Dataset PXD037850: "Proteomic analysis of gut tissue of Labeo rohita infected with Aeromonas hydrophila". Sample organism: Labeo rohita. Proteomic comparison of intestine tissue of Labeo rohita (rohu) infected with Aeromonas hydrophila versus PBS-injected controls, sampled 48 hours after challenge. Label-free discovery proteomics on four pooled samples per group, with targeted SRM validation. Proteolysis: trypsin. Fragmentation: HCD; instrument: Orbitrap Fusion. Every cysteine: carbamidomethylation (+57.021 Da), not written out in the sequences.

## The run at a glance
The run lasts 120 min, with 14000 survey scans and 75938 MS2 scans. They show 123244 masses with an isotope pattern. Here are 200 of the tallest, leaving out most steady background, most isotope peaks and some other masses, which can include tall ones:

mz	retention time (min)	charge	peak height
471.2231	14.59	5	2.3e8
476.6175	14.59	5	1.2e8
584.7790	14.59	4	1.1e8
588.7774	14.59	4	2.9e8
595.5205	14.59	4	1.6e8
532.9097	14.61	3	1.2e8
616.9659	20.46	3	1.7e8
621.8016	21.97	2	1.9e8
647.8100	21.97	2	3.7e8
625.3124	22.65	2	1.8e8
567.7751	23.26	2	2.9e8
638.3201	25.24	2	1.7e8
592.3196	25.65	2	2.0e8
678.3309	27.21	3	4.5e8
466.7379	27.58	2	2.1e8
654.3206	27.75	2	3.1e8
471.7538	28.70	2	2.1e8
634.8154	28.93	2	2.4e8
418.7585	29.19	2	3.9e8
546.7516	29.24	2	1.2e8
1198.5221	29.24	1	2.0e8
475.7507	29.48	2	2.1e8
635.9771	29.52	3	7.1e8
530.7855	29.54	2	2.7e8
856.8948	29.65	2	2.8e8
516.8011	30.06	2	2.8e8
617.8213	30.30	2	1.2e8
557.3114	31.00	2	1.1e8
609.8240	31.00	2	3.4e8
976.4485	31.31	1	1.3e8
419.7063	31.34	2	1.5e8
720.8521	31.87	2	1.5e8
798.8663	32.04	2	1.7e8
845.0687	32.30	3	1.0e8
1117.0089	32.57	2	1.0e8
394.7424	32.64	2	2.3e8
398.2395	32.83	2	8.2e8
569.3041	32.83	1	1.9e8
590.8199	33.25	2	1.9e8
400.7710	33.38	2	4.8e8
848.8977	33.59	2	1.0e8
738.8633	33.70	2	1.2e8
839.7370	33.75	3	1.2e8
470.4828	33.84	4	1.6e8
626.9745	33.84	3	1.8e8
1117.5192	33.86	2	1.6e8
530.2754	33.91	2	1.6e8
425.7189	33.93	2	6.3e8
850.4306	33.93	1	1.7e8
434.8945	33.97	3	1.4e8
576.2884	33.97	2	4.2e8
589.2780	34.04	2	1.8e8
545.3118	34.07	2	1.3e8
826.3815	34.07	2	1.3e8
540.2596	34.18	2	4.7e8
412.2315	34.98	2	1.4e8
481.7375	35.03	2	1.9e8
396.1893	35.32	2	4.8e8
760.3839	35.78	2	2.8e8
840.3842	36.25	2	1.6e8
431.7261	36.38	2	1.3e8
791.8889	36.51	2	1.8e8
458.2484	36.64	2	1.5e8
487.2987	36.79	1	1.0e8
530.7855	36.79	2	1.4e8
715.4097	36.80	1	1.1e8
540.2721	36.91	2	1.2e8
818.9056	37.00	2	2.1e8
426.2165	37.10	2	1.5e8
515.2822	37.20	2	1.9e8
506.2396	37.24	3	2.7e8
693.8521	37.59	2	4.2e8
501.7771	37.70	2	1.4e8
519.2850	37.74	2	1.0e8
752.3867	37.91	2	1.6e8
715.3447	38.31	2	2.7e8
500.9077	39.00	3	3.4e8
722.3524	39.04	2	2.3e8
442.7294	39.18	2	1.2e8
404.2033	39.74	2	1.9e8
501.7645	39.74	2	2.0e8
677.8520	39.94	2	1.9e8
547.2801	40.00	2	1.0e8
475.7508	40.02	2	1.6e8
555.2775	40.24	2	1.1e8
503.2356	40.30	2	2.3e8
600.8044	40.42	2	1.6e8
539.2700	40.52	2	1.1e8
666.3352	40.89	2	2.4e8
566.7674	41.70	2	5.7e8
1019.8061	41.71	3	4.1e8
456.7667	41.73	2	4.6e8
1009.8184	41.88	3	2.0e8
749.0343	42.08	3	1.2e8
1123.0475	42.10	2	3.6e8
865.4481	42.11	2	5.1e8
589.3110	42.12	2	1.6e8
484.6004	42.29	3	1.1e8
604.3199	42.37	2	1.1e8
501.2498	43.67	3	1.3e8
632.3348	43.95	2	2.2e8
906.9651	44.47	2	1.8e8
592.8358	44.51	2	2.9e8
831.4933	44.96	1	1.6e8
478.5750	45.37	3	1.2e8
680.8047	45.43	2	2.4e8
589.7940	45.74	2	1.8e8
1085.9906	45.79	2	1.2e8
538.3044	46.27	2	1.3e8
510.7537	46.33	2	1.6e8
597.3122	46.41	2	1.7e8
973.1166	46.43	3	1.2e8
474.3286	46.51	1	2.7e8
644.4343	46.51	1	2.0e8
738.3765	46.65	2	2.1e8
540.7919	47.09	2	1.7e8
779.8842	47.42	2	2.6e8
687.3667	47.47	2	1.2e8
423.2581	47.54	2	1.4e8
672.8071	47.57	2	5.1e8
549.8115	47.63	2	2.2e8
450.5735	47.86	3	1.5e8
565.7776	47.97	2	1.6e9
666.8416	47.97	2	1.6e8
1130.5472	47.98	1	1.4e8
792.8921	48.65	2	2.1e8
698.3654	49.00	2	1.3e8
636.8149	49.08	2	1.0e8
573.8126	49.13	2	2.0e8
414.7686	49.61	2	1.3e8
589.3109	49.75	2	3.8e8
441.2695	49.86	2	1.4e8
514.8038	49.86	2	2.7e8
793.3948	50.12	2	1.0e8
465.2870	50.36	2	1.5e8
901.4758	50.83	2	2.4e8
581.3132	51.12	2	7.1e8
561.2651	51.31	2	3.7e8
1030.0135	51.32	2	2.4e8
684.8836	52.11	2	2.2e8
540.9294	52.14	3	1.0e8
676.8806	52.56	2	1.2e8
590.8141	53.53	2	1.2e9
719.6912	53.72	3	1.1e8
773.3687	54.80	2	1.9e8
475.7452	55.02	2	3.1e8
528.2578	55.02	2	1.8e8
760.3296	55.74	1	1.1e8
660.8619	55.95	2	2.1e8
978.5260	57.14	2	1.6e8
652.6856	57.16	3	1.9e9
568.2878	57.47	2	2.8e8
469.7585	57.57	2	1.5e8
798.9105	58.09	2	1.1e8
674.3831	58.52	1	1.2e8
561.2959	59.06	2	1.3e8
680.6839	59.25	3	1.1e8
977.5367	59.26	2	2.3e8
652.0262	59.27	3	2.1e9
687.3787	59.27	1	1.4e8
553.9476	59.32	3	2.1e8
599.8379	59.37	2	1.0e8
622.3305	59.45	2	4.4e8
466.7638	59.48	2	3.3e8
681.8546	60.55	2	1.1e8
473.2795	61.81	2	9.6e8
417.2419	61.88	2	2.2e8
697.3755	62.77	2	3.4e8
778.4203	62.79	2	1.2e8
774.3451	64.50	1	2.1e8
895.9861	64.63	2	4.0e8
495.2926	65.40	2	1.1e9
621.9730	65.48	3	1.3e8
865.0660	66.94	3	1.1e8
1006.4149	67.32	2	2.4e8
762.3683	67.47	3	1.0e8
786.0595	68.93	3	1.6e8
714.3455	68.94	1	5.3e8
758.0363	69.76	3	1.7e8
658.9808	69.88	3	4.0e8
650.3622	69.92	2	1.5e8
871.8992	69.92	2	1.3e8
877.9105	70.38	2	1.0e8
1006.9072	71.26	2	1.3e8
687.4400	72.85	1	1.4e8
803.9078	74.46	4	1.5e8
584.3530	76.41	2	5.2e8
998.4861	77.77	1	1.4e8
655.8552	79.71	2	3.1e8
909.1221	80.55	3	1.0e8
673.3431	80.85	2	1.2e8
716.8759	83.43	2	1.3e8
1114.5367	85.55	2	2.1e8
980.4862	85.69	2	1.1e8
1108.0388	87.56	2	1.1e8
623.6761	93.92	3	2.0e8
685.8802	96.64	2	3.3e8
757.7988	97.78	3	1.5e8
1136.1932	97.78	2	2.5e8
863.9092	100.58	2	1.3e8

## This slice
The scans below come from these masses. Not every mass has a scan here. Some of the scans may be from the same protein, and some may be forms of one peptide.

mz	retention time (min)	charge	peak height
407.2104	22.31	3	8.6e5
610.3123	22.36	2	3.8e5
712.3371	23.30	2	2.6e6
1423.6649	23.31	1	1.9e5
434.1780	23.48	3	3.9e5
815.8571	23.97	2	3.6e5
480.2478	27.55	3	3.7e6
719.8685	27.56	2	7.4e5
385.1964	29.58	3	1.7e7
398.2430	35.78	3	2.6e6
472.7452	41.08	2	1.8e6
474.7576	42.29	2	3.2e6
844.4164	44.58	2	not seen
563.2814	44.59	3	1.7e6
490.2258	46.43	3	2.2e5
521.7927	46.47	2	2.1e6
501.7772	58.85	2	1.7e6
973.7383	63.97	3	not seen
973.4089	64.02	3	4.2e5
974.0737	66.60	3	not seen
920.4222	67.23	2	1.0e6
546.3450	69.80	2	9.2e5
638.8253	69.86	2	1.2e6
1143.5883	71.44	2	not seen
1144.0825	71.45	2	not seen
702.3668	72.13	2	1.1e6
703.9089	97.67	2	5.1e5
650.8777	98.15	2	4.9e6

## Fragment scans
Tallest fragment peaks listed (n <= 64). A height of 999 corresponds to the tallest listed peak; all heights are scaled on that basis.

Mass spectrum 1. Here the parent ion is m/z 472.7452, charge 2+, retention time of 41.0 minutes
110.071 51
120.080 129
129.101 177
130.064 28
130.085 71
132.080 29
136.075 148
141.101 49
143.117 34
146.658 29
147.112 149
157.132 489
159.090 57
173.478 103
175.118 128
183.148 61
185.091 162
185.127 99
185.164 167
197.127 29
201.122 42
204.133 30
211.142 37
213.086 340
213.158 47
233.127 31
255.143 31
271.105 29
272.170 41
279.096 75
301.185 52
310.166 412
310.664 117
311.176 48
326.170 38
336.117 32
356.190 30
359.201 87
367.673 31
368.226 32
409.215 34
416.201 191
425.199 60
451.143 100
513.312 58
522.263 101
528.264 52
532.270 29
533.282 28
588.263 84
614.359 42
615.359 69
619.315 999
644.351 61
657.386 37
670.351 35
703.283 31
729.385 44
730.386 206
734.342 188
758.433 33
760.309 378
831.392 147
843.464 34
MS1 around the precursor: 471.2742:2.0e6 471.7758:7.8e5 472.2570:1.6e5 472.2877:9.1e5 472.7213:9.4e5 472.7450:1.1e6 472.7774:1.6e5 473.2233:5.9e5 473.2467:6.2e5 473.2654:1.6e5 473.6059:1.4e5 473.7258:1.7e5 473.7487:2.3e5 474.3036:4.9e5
Top hit: IPDPYSPR
ID confidence: very high, 99%
Assigned peaks:
136.075 → immonium Y
175.118 → y1
183.148 → a2
211.142 → b2
255.143 → y2-17
272.170 → y2
326.170 → b3
359.201 → y3
367.673 → y6^2
416.201 → y7^2
522.263 → y4
619.315 → y5
734.342 → y6
831.392 → y7

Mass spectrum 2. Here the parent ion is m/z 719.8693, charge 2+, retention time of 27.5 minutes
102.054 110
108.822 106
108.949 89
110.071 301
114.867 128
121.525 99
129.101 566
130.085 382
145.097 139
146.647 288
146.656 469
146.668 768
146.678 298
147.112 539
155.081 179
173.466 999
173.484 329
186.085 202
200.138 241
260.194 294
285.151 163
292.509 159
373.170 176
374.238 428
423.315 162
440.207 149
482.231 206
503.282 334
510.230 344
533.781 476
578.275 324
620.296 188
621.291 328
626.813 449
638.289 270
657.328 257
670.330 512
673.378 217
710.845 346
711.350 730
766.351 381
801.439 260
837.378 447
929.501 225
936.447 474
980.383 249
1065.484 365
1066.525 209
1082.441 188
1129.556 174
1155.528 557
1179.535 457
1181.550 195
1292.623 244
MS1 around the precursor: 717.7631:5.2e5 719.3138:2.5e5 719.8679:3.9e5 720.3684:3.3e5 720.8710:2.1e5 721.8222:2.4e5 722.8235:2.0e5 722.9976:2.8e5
Top hit: VSADHQQAVENLK
ID confidence: very high, 99%
Assigned peaks:
102.054 → immonium E
110.071 → immonium H
129.101 → y1-18
130.085 → y1-17
147.112 → y1
260.194 → y2
373.170 → b4
374.238 → y3
482.231 → a5
503.282 → y4
510.230 → b5
533.781 → y9^2
626.813 → y11^2
638.289 → b6
670.330 → y12^2
673.378 → y6
710.845 → precursor-18^2
711.350 → precursor-17^2
766.351 → b7
801.439 → y7
837.378 → b8
929.501 → y8
936.447 → b9
1065.484 → b10
1179.535 → b11
1292.623 → b12

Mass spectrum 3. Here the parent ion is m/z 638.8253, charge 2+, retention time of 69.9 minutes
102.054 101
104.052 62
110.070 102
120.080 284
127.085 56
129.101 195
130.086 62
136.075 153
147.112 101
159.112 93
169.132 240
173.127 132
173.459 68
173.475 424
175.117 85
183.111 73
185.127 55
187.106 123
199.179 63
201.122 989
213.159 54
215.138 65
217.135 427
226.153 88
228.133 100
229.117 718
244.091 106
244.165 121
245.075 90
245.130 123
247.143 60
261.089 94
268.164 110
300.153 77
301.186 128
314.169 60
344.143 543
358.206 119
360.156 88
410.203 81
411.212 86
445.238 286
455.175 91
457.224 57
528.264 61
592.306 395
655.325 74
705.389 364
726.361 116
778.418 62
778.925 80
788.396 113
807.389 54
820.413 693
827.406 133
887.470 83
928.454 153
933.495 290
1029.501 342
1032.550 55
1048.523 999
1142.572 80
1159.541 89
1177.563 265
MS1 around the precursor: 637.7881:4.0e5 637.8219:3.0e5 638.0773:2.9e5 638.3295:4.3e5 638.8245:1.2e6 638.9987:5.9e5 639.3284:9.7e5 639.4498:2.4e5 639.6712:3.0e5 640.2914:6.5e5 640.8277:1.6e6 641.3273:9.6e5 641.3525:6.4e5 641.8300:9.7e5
Top hit: VEDLDLFSGGPK
ID confidence: very high, 99%
Assigned peaks:
102.054 → immonium E
120.080 → immonium F
129.101 → y1-18
130.086 → y1-17
147.112 → y1
201.122 → a2
226.153 → y2-18
229.117 → b2
244.165 → y2
245.075 → ED internal
301.186 → y3
344.143 → b3
358.206 → y4
445.238 → y5
457.224 → b4
592.306 → y6
705.389 → y7
820.413 → y8
933.495 → y9
1048.523 → y10
1177.563 → y11

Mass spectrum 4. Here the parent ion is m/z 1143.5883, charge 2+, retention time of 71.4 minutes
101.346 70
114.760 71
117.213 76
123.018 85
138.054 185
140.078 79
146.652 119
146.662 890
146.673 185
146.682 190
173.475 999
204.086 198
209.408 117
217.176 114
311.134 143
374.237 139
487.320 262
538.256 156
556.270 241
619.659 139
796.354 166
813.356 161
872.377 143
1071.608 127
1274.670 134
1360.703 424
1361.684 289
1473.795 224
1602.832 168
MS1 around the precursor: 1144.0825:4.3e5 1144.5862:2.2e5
Top hit: EAQNLQEISSDTQQQVLNIK
ID confidence: high, 90%
Assigned peaks:
311.134 → b3-18
374.237 → y3
487.320 → y4
538.256 → b5-18
556.270 → b5
796.354 → b7-17
1071.608 → y9
1360.703 → y12
1473.795 → y13
1602.832 → y14

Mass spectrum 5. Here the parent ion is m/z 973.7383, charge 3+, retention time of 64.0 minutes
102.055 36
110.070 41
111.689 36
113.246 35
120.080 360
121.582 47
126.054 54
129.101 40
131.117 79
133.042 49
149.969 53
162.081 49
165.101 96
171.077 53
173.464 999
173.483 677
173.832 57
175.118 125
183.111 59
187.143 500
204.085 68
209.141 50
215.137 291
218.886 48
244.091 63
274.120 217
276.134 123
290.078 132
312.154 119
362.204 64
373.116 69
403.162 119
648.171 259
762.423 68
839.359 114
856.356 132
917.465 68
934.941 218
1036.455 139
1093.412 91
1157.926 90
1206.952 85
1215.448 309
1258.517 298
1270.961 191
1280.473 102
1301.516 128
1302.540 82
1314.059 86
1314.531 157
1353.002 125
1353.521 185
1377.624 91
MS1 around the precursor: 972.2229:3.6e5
Top hit: ICEPCDCDPHGSLNGGLCDSATDVLR as its M+1 isotope
ID confidence: low, 55%
Assigned peaks:
102.055 → immonium E
110.070 → immonium H
133.042 → immonium C(cam)
175.118 → y1
274.120 → b2
403.162 → b3
934.941 → y18^2
1036.455 → y9
1258.517 → y23^2
1314.059 → y24-18^2
1314.531 → y24-17^2
1377.624 → y13

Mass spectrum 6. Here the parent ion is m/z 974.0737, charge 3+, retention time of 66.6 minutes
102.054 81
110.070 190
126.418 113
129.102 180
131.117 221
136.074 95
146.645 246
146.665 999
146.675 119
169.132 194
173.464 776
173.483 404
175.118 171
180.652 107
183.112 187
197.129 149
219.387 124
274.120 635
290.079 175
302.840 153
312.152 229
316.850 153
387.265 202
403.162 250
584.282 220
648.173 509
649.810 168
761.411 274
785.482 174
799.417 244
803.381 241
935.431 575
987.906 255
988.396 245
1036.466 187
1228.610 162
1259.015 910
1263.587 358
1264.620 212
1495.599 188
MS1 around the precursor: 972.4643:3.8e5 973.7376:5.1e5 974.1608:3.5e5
Top hit: ICEPCDCDPHGSLN(+0.98)GGLCDSATDVLR as its M+1 isotope
ID confidence: high, 90%
Assigned peaks:
102.054 → immonium E
110.070 → immonium H
175.118 → y1
274.120 → b2
387.265 → y3
403.162 → b3
648.173 → PCDCD internal
761.411 → y7
935.431 → y18^2
1036.466 → y9
1259.015 → y23^2
1263.587 → y12

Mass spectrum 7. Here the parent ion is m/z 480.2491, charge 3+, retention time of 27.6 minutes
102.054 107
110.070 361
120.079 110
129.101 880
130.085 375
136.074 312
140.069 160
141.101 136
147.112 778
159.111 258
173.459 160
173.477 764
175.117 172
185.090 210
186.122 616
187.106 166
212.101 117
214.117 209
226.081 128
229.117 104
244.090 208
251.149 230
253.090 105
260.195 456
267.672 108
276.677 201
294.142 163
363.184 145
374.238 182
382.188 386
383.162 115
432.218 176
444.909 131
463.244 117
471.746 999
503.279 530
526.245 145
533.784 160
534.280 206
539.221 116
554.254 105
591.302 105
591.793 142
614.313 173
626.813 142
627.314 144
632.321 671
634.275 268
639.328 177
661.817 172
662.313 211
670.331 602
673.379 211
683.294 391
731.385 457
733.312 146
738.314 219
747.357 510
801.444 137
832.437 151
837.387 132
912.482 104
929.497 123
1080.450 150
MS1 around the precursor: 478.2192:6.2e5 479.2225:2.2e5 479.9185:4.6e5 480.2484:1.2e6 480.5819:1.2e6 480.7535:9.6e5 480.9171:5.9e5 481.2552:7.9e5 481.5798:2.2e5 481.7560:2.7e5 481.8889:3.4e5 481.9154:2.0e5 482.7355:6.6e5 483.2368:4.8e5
Same neutral mass as scan 2, in a different charge state and at about the same time. Recurring here: scan 2's y3, y4, y6, y7, y8, y9^2, y11^2 and y12^2.
Top hit: VSADHQQAVENLK
ID confidence: very high, 99%
Assigned peaks:
102.054 → immonium E
110.070 → immonium H
129.101 → y1-18
130.085 → y1-17
147.112 → y1
159.111 → a2
187.106 → b2
260.195 → y2
374.238 → y3
503.279 → y4
533.784 → y9^2
591.302 → y10^2
626.813 → y11^2
627.314 → y11^2 13C
661.817 → y12-17^2
662.313 → y12-17^2 13C
670.331 → y12^2
673.379 → y6
801.444 → y7
837.387 → b8
912.482 → y8-17
929.497 → y8

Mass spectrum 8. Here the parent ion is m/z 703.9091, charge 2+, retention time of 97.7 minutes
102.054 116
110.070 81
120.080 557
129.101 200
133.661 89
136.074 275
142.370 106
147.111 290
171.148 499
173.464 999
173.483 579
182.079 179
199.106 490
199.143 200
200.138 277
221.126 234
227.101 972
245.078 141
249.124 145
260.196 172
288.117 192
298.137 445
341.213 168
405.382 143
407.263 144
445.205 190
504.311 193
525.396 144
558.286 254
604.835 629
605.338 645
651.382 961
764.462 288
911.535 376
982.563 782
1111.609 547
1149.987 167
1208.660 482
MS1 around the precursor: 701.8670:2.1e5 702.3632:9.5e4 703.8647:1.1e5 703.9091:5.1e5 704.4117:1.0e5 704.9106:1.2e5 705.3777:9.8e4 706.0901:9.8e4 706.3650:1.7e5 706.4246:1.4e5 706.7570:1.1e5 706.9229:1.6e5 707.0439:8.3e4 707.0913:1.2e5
Top hit: VVPEAFLPFFIK
ID confidence: very high, 99%
Assigned peaks:
102.054 → immonium E
120.080 → immonium F
129.101 → y1-18
147.111 → y1
171.148 → a2
199.106 → PE-28 internal
199.143 → b2
227.101 → PE internal
260.196 → y2
298.137 → PEA internal
407.263 → y3
445.205 → PEAF internal
558.286 → PEAFL internal
604.835 → y10^2
605.338 → y10^2 13C
651.382 → y5
764.462 → y6
911.535 → y7
982.563 → y8
1111.609 → y9
1208.660 → y10

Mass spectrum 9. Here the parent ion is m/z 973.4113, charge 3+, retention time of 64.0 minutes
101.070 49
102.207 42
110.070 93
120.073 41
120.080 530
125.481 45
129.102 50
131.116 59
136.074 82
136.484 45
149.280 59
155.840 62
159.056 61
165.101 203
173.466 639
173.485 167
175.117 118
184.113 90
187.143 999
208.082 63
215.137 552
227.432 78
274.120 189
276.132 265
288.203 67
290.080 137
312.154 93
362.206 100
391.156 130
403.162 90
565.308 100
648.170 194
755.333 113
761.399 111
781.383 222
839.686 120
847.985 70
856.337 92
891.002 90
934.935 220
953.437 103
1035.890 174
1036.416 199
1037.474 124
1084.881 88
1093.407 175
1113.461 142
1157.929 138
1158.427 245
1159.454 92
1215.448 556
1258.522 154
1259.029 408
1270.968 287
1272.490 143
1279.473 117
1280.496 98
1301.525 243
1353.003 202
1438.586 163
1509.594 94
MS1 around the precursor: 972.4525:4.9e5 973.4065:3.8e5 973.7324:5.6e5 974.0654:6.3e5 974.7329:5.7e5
Top hit: ICEPCDCDPHGSLNGGLCDSATDVLR
ID confidence: low, 60%
Assigned peaks:
110.070 → immonium H
175.117 → y1
274.120 → b2
288.203 → y2
403.162 → b3
761.399 → y7
934.935 → y18^2
1158.427 → b21^2
1258.522 → y23^2
1259.029 → y23^2 13C
Another precursor seems to contribute: TLFQDEDDDEMAAHSTCGDSEYNLR (3+, m/z 973.73): b2 215.137, b3 362.206, y4 565.308, y11 1301.525, y12 1438.586

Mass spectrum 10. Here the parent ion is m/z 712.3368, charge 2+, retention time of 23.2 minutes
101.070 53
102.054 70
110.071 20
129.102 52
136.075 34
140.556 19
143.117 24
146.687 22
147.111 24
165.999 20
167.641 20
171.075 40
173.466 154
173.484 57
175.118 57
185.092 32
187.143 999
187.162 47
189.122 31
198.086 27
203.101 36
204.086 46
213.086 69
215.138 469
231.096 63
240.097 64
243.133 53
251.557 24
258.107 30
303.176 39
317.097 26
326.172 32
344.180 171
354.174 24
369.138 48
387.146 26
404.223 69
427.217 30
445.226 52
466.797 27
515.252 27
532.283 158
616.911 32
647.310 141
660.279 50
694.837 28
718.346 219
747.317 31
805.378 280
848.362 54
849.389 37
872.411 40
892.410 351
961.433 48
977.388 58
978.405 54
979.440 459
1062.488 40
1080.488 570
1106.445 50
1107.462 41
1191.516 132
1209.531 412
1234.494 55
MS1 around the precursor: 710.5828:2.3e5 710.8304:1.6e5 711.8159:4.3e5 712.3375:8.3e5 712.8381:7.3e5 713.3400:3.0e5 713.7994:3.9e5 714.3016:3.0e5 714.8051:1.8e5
Top hit: TLETSSSADQTQR
ID confidence: very high, 99%
Assigned peaks:
101.070 → immonium Q
102.054 → immonium E
175.118 → y1
187.143 → a2
203.101 → ET-28 internal
213.086 → ET-18 internal
215.138 → b2
231.096 → ET internal
243.133 → LE internal
303.176 → y2
326.172 → b3-18
344.180 → b3
404.223 → y3
427.217 → b4-18
445.226 → b4
515.252 → y4-17
532.283 → y4
647.310 → y5
718.346 → y6
805.378 → y7
892.410 → y8
961.433 → y9-18
979.440 → y9
1062.488 → y10-18
1080.488 → y10
1191.516 → y11-18
1209.531 → y11

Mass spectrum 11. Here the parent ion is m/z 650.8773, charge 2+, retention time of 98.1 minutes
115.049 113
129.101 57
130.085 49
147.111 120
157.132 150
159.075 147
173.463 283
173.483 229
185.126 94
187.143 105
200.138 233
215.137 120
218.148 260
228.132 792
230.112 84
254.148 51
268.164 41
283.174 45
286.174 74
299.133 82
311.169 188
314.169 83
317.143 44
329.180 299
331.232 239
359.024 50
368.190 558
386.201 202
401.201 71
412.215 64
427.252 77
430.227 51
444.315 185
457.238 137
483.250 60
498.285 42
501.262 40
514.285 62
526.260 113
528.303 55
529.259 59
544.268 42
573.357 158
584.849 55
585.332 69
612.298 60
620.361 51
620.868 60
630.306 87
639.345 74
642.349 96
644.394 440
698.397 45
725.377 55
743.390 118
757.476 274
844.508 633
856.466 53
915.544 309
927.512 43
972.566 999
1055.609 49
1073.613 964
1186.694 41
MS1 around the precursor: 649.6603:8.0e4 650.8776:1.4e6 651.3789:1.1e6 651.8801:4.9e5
Top hit: (+43.01)-AITGASLAEILAK
ID confidence: high, 90%
Assigned peaks:
115.049 → b1
129.101 → y1-18
130.085 → y1-17
147.111 → y1
157.132 → LA-28 internal
159.075 → TG internal
185.126 → LA internal
187.143 → IT-28 internal
200.138 → a2
215.137 → IT internal
218.148 → y2
228.132 → b2
230.112 → TGA internal
311.169 → b3-18
314.169 → LAE internal
317.143 → TGAS internal
329.180 → b3
331.232 → y3
368.190 → b4-18
386.201 → b4
401.201 → SLAE internal
427.252 → LAEI internal
444.315 → y4
457.238 → b5
526.260 → b6-18
528.303 → y11-18^2
544.268 → b6
573.357 → y5
584.849 → y12-18^2
585.332 → y12-17^2
639.345 → b7-18
644.394 → y6
757.476 → y7
844.508 → y8
915.544 → y9
972.566 → y10
1055.609 → y11-18
1073.613 → y11
1186.694 → y12

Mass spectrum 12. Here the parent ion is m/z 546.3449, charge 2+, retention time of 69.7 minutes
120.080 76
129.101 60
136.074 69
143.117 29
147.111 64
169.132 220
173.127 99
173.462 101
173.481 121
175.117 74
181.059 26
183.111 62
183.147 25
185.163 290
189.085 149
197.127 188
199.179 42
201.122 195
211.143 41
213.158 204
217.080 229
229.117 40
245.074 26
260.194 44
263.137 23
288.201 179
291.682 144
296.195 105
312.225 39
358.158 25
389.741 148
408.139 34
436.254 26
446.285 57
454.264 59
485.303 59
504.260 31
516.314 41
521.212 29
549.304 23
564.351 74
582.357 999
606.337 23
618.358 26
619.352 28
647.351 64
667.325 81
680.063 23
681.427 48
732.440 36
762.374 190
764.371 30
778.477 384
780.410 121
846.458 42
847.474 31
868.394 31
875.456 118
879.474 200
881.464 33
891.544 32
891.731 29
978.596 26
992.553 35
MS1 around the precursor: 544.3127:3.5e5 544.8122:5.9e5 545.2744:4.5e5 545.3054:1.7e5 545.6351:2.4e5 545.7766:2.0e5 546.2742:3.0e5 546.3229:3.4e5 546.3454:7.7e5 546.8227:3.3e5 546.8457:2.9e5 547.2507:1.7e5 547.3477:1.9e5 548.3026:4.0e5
Top hit: LSLPVPPGALK
ID confidence: very high, 99%
Assigned peaks:
129.101 → y1-18
147.111 → y1
173.127 → a2
183.111 → b2-18
201.122 → b2
260.194 → y2
291.682 → y6^2
296.195 → b3-18
389.741 → y8^2
436.254 → PPGAL internal
446.285 → y9^2
485.303 → y5
582.357 → y6
681.427 → y7
778.477 → y8
978.596 → y10

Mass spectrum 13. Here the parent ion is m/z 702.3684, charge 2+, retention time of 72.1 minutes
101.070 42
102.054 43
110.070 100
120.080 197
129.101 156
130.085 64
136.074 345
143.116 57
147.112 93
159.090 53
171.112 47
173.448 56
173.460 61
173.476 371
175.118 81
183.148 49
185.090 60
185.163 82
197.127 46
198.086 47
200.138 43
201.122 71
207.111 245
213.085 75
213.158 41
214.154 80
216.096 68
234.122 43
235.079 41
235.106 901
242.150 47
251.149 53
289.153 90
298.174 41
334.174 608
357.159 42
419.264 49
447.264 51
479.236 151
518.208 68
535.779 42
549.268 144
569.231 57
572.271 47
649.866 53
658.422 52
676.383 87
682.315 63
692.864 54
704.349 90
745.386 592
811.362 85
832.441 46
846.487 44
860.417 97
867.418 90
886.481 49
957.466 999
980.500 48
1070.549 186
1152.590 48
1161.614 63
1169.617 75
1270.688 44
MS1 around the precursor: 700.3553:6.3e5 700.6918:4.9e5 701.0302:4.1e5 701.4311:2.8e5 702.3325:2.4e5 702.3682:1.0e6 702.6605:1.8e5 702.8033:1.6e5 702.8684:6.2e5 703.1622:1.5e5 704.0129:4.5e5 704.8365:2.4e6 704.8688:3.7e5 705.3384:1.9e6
Top hit: YAVLPDPVCLEK
ID confidence: very high, 99%
Assigned peaks:
102.054 → immonium E
129.101 → y1-18
130.085 → y1-17
136.074 → immonium Y
143.116 → AV-28 internal
147.112 → y1
171.112 → AV internal
185.090 → PD-28 internal
185.163 → VL-28 internal
197.127 → PV internal
207.111 → a2
213.085 → PD internal
213.158 → VL internal
235.106 → b2
334.174 → b3
357.159 → PVC internal
479.236 → y8^2
535.779 → y9^2
549.268 → y4
682.315 → PDPVCL internal
745.386 → y6
860.417 → y7
957.466 → y8
1070.549 → y9
1152.590 → y10-17
1169.617 → y10

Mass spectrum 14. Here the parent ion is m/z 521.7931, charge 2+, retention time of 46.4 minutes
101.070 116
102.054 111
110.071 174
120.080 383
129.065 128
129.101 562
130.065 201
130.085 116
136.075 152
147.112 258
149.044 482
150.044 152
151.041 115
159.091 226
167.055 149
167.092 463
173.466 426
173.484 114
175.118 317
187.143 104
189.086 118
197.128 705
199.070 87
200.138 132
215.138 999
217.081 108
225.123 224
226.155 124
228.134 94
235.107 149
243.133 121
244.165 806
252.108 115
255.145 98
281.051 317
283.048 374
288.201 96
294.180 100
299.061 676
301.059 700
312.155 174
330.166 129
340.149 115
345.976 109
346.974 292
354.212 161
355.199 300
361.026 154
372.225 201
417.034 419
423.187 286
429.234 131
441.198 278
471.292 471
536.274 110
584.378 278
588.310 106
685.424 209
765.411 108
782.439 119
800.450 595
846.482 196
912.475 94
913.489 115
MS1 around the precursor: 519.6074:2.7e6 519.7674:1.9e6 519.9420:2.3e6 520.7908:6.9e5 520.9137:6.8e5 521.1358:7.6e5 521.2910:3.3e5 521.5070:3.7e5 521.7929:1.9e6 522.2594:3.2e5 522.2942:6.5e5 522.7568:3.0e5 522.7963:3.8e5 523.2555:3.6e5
Top hit: EIDTLVQPK
ID confidence: very high, 99%
Assigned peaks:
101.070 → immonium Q
102.054 → a1
129.101 → y1-18
130.085 → y1-17
147.112 → y1
215.138 → a2
225.123 → b2-18
226.155 → y2-18
243.133 → b2
244.165 → y2
330.166 → a3
340.149 → b3-18
354.212 → y3-18
355.199 → y3-17
372.225 → y3
429.234 → DTLV internal
441.198 → b4-18
471.292 → y4
584.378 → y5
685.424 → y6
782.439 → y7-18
800.450 → y7

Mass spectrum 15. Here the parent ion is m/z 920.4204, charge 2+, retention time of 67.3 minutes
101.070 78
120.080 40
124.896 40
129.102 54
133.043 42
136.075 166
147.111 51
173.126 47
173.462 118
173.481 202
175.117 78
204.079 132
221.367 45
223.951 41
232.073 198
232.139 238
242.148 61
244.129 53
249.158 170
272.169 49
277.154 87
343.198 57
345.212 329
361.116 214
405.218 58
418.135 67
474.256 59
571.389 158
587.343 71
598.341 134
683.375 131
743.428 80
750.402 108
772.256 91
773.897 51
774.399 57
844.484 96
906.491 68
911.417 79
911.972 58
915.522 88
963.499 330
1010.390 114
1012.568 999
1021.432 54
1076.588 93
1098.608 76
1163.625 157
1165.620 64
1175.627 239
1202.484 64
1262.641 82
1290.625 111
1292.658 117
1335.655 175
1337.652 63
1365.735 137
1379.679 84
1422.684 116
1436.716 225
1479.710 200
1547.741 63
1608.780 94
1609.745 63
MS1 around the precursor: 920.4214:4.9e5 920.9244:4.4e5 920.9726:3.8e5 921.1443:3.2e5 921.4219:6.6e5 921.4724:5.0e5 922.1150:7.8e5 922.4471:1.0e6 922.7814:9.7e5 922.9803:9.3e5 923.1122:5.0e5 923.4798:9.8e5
Top hit: CAEGSCYPATGDLLIGR
ID confidence: very high, 99%
Assigned peaks:
133.043 → a1
136.075 → immonium Y
175.117 → y1
204.079 → a2
232.073 → b2
232.139 → y2
361.116 → b3
418.135 → b4
571.389 → y5
743.428 → y7
844.484 → y8
911.417 → precursor-18^2
915.522 → y9
1012.568 → y10
1175.627 → y11
1335.655 → y12
1422.684 → y13
1479.710 → y14
1608.780 → y15

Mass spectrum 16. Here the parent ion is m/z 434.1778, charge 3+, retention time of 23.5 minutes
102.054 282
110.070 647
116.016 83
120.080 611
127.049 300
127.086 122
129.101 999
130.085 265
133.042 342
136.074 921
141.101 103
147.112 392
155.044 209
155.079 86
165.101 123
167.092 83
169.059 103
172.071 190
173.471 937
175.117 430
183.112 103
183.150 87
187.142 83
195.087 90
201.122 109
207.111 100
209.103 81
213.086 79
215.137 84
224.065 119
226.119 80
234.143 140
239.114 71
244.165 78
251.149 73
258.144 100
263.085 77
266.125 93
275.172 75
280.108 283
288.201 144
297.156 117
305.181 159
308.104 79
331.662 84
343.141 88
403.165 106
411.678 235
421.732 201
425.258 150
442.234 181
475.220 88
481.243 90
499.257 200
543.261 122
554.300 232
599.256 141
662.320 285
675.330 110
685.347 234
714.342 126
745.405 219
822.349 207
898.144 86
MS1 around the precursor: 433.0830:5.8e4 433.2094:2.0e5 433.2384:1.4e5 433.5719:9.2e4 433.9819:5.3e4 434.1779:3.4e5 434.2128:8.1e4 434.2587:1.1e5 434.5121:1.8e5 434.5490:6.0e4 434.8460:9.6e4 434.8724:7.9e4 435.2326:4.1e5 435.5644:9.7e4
Top hit: GNCFCYGHASK
ID confidence: very high, 99%
Assigned peaks:
110.070 → immonium H
120.080 → immonium F
129.101 → y1-18
130.085 → y1-17
133.042 → immonium C(cam)
136.074 → immonium Y
147.112 → y1
155.044 → b2-17
172.071 → b2
234.143 → y2
266.125 → GHA internal
305.181 → y3
331.662 → y6^2
403.165 → y7-17^2
411.678 → y7^2
442.234 → y4
481.243 → y5-18
499.257 → y5
662.320 → y6
822.349 → y7

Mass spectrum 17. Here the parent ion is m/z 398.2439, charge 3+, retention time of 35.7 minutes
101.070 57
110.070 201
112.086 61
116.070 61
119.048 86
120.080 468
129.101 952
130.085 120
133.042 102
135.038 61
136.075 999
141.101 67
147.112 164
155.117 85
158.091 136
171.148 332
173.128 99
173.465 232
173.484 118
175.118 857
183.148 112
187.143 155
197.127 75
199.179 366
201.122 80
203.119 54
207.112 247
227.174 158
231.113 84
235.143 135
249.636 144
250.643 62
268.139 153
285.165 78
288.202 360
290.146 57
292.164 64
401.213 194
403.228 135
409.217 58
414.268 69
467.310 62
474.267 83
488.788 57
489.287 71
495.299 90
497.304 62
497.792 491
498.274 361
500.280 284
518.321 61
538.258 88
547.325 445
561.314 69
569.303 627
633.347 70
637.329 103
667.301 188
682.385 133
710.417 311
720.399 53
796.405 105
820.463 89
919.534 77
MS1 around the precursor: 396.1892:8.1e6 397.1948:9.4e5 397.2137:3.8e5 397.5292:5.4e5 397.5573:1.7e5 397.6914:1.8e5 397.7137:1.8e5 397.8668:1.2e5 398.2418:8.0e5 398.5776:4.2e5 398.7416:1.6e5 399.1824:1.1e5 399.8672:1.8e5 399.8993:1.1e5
Top hit: VVQRPLPLDR
ID confidence: very high, 99%
Assigned peaks:
101.070 → immonium Q
112.086 → immonium R-17
158.091 → y1-17
171.148 → a2
175.118 → y1
250.643 → y4^2
290.146 → y2
403.228 → y3
488.788 → y8-18^2
495.299 → QRPL internal
497.792 → y8^2
500.280 → y4
547.325 → y9^2
710.417 → y6

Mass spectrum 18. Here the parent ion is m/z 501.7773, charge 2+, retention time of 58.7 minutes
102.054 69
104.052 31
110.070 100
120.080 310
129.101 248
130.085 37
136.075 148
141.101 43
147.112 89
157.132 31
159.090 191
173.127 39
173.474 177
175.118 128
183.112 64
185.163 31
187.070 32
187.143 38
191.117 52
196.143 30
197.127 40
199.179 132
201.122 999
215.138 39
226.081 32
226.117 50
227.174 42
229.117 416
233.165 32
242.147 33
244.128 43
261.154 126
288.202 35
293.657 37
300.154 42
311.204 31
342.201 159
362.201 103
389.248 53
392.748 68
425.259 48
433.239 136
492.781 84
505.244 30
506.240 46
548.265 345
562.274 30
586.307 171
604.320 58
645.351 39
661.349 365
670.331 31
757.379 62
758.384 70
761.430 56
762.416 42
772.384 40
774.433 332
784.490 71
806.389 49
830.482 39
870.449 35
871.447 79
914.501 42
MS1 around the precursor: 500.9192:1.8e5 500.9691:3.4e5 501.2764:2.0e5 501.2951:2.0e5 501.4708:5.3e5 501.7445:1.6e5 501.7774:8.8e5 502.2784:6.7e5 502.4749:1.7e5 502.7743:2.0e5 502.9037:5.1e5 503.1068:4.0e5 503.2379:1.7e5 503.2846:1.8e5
Top hit: DLLLDATNK
ID confidence: very high, 99%
Assigned peaks:
129.101 → y1-18
130.085 → y1-17
147.112 → y1
187.070 → DA internal
199.179 → LL-28 internal
201.122 → a2
227.174 → LL internal
229.117 → b2
244.128 → y2-17
261.154 → y2
300.154 → LDA internal
342.201 → b3
362.201 → y3
433.239 → y4
548.265 → y5
661.349 → y6
774.433 → y7

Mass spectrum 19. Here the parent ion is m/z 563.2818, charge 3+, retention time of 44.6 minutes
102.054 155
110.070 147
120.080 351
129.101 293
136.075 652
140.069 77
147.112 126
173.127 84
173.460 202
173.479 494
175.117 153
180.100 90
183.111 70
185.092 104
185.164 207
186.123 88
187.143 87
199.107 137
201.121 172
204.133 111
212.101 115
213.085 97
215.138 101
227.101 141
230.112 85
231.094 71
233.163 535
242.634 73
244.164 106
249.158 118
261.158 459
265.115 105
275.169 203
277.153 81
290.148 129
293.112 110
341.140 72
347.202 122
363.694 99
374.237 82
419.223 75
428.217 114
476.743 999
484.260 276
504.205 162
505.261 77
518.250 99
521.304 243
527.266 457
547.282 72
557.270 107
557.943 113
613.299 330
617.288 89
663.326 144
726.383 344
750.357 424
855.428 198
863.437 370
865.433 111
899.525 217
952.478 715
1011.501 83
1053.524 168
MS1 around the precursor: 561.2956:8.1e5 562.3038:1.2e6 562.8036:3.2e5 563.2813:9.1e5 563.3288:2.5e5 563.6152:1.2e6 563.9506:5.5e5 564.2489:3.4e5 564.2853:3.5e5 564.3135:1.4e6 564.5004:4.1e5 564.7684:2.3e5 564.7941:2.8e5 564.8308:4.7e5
Top hit: QTEYITPEIEHTAR
ID confidence: very high, 99%
Assigned peaks:
102.054 → immonium E
110.070 → immonium H
136.075 → immonium Y
175.117 → y1
187.143 → IT-28 internal
199.107 → TP internal
212.101 → b2-18
213.085 → b2-17
215.138 → IT internal
227.101 → PE internal
230.112 → b2
231.094 → TE internal
242.634 → y4^2
249.158 → YI-28 internal
265.115 → EY-28 internal
277.153 → YI internal
293.112 → EY internal
341.140 → b3-18
347.202 → y3
363.694 → y6^2
428.217 → y7^2
476.743 → y8^2
484.260 → y4
504.205 → b4-18
527.266 → y9^2
557.270 → precursor-18^3
613.299 → y5
617.288 → b5-18
726.383 → y6
855.428 → y7
952.478 → y8
1053.524 → y9
Another precursor seems to contribute: LFISTGSSSPK (2+, m/z 562.30): y1 147.112, y2 244.164, b2 261.158, y5 505.261, y7 663.326, y8 750.357, y9 863.437

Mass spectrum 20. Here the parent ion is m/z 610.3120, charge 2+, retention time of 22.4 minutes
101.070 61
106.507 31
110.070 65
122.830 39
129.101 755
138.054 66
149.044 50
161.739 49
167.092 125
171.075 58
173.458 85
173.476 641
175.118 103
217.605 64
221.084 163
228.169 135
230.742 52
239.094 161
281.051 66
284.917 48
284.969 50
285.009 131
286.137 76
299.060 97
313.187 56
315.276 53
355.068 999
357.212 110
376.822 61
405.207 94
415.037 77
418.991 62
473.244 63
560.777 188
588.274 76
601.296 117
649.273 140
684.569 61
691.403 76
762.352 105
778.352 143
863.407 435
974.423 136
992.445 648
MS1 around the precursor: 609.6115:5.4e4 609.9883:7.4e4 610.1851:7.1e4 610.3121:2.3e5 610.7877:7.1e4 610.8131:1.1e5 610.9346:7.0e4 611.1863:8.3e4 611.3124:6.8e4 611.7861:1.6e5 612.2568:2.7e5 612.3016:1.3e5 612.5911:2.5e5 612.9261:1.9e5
Top hit: VKETLEDTER
ID confidence: very high, 99%
Assigned peaks:
175.118 → y1
228.169 → b2
357.212 → b3
405.207 → y3
560.777 → y9^2
601.296 → precursor-18^2
649.273 → y5
762.352 → y6
863.407 → y7
974.423 → y8-18
992.445 → y8

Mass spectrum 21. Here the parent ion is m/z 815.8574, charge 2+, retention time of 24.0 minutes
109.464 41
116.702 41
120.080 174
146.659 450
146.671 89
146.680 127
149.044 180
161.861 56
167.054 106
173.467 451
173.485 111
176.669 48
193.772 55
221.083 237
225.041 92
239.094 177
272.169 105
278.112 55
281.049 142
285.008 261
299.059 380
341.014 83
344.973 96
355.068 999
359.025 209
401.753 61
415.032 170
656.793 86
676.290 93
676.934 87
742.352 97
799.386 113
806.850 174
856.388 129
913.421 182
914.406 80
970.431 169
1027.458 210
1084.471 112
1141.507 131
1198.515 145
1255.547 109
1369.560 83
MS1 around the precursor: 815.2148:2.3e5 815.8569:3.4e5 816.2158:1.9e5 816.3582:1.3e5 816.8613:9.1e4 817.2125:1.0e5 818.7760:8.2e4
Top hit: unidentified

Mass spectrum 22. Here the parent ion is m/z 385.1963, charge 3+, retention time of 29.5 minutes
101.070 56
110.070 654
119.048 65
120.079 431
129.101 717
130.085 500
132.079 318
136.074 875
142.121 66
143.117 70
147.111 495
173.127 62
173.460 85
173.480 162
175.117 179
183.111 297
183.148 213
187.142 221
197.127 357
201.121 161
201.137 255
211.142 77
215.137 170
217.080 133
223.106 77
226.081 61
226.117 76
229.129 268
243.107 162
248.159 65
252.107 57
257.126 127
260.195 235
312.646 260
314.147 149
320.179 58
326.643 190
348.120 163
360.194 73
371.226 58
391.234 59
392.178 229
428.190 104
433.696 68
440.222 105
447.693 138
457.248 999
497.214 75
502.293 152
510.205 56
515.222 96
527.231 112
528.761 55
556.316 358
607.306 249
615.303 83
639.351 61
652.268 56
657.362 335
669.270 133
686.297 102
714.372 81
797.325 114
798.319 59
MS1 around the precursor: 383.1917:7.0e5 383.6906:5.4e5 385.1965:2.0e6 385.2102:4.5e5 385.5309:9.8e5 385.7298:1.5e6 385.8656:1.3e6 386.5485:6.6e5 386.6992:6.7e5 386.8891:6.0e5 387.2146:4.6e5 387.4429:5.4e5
Top hit: QASNNHQGAVK
ID confidence: very low, 35%
Assigned peaks:
101.070 → a1
110.070 → immonium H
129.101 → y1-18
130.085 → y1-17
147.111 → y1
320.179 → y6^2
326.643 → b6^2
502.293 → y5
639.351 → y6
652.268 → b6

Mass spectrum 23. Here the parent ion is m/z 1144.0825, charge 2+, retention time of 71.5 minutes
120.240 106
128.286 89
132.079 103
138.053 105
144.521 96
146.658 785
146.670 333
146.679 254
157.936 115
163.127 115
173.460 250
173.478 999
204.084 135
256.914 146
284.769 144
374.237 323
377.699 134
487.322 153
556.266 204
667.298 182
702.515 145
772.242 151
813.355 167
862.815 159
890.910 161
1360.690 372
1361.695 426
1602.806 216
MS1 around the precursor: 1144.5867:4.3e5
Top hit: EAQNLQEISSDTQQQVLNIK as its M+1 isotope
ID confidence: high, 90%
Assigned peaks:
374.237 → y3
487.322 → y4
556.266 → b5
667.298 → b6-17
813.355 → b7
1360.690 → y12
1361.695 → y12 13C
1602.806 → y14

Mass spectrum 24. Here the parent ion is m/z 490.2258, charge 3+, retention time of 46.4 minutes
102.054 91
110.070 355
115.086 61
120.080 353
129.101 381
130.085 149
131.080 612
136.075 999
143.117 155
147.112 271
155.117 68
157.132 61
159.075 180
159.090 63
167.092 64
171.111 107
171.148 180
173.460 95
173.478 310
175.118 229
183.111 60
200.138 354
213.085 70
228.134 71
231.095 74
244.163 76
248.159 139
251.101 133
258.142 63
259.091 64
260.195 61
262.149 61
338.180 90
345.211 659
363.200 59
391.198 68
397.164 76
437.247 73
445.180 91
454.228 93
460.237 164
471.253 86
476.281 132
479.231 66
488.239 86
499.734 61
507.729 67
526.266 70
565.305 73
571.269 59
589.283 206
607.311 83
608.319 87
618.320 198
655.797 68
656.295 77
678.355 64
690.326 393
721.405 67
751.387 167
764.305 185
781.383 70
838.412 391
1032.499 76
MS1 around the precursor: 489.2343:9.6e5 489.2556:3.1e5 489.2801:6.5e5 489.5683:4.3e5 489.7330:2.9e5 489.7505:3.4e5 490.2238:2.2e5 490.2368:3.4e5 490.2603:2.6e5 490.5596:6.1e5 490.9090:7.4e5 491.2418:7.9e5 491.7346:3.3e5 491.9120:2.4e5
Top hit: SADYGHSWQVYR
ID confidence: very high, 99%
Assigned peaks:
110.070 → immonium H
131.080 → a2
136.075 → immonium Y
159.075 → b2
159.090 → immonium W
175.118 → y1
338.180 → y2
391.198 → QVY internal
437.247 → y3
445.180 → YGHS internal
479.231 → y7-18^2
488.239 → y7^2
565.305 → y4
655.797 → y10^2
656.295 → y10^2 13C
751.387 → y5
838.412 → y6
1032.499 → y8
Another precursor seems to contribute: NIKDFYTEDPTK (3+, m/z 490.91): y1 147.112, b2 228.134, y2 248.159, y3 345.211, y4 460.237, b4 471.253, b5 618.320, y6 690.326, b6 781.383

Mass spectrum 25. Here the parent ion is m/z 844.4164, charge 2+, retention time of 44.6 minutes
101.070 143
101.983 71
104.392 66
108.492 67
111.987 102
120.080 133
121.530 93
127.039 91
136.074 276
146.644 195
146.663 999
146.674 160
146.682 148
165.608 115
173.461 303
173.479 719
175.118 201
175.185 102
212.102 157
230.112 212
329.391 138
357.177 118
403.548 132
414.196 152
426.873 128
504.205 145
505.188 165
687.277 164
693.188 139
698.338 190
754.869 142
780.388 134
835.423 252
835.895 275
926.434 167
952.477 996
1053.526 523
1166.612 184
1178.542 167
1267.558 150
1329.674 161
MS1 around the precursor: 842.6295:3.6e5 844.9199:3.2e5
The same neutral mass as scan 19, in a different charge state and at about the same time. The peaks in common include that scan's b2, y1, y8 and y9.
Top hit: QTEYITPEIEHTAR
ID confidence: very high, 99%
Assigned peaks:
101.070 → a1
136.074 → immonium Y
175.118 → y1
212.102 → b2-18
230.112 → b2
504.205 → b4-18
505.188 → b4-17
780.388 → y13^2
835.895 → precursor-17^2
952.477 → y8
1053.526 → y9
1166.612 → y10
1329.674 → y11

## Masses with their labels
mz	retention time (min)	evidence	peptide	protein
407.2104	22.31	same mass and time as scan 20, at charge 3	VKETLEDTER	Laminin subunit beta-1-like protein (A0A498LCJ8)
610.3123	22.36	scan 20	VKETLEDTER	Laminin subunit beta-1-like protein (A0A498LCJ8)
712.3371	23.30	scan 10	TLETSSSADQTQR	Laminin subunit beta-1-like protein (A0A498LCJ8)
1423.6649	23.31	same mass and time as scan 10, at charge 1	TLETSSSADQTQR	Laminin subunit beta-1-like protein (A0A498LCJ8)
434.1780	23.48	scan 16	GNCFCYGHASK	Laminin subunit beta-1-like protein (A0A498LCJ8)
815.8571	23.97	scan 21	unknown	-
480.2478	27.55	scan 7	VSADHQQAVENLK	Laminin subunit beta-1-like protein (A0A498LCJ8)
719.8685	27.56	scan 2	VSADHQQAVENLK	Laminin subunit beta-1-like protein (A0A498LCJ8)
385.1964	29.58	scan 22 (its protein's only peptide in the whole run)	QASNNHQGAVK (only a guess)	Gypsy retrotransposon integrase-like protein 1 (A0A498LXI5), if the peptide is right (rests on one peptide)
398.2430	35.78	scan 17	VVQRPLPLDR	Laminin subunit beta-1-like protein (A0A498LCJ8)
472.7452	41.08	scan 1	IPDPYSPR	Laminin subunit beta-1-like protein (A0A498LCJ8)
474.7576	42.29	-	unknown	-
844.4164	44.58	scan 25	QTEYITPEIEHTAR	Laminin subunit beta-1-like protein (A0A498LCJ8)
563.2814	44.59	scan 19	QTEYITPEIEHTAR	Laminin subunit beta-1-like protein (A0A498LCJ8)
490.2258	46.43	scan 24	SADYGHSWQVYR	Laminin subunit beta-1-like protein (A0A498LCJ8)
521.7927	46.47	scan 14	EIDTLVQPK	Laminin subunit beta-1-like protein (A0A498LCJ8)
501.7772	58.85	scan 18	DLLLDATNK	Laminin subunit beta-1-like protein (A0A498LCJ8)
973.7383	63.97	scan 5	ICEPCDCDPHGSLNGGLCDSATDVLR as its M+1 isotope (uncertain)	Laminin subunit beta-1-like protein (A0A498LCJ8), if the peptide is right
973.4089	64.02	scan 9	ICEPCDCDPHGSLNGGLCDSATDVLR (uncertain)	Laminin subunit beta-1-like protein (A0A498LCJ8), if the peptide is right
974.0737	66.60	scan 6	ICEPCDCDPHGSLN(+0.98)GGLCDSATDVLR as its M+1 isotope	Laminin subunit beta-1-like protein (A0A498LCJ8)
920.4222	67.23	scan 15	CAEGSCYPATGDLLIGR	a variant or close relative of Laminin subunit beta-1-like protein (A0A498LCJ8)
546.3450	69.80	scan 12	LSLPVPPGALK	Laminin subunit beta-1-like protein (A0A498LCJ8)
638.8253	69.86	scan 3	VEDLDLFSGGPK	Laminin subunit beta-1-like protein (A0A498LCJ8)
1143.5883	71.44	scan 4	EAQNLQEISSDTQQQVLNIK	Laminin subunit beta-1-like protein (A0A498LCJ8)
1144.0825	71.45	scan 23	EAQNLQEISSDTQQQVLNIK as its M+1 isotope	Laminin subunit beta-1-like protein (A0A498LCJ8)
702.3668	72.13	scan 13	YAVLPDPVCLEK	Laminin subunit beta-1-like protein (A0A498LCJ8)
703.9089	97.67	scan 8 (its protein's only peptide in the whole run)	VVPEAFLPFFIK	DENN domain-containing 2D-like isoform X1 (A0A498N0G8) (rests on one peptide)
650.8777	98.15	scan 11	(+43.01)-AITGASLAEILAK	Large ribosomal subunit protein eL24 (A0A498M7V0)

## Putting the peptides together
- Scans 1, 2, 3, 4, 6, 7, 10, 12, 13, 14, 15, 16, 17, 18, 19, 20, 23, 24 and 25: 16 peptides of Laminin subunit beta-1-like protein (ROHU_033582, A0A498LCJ8) or of its close relatives. Scans 5 and 9 may belong here too.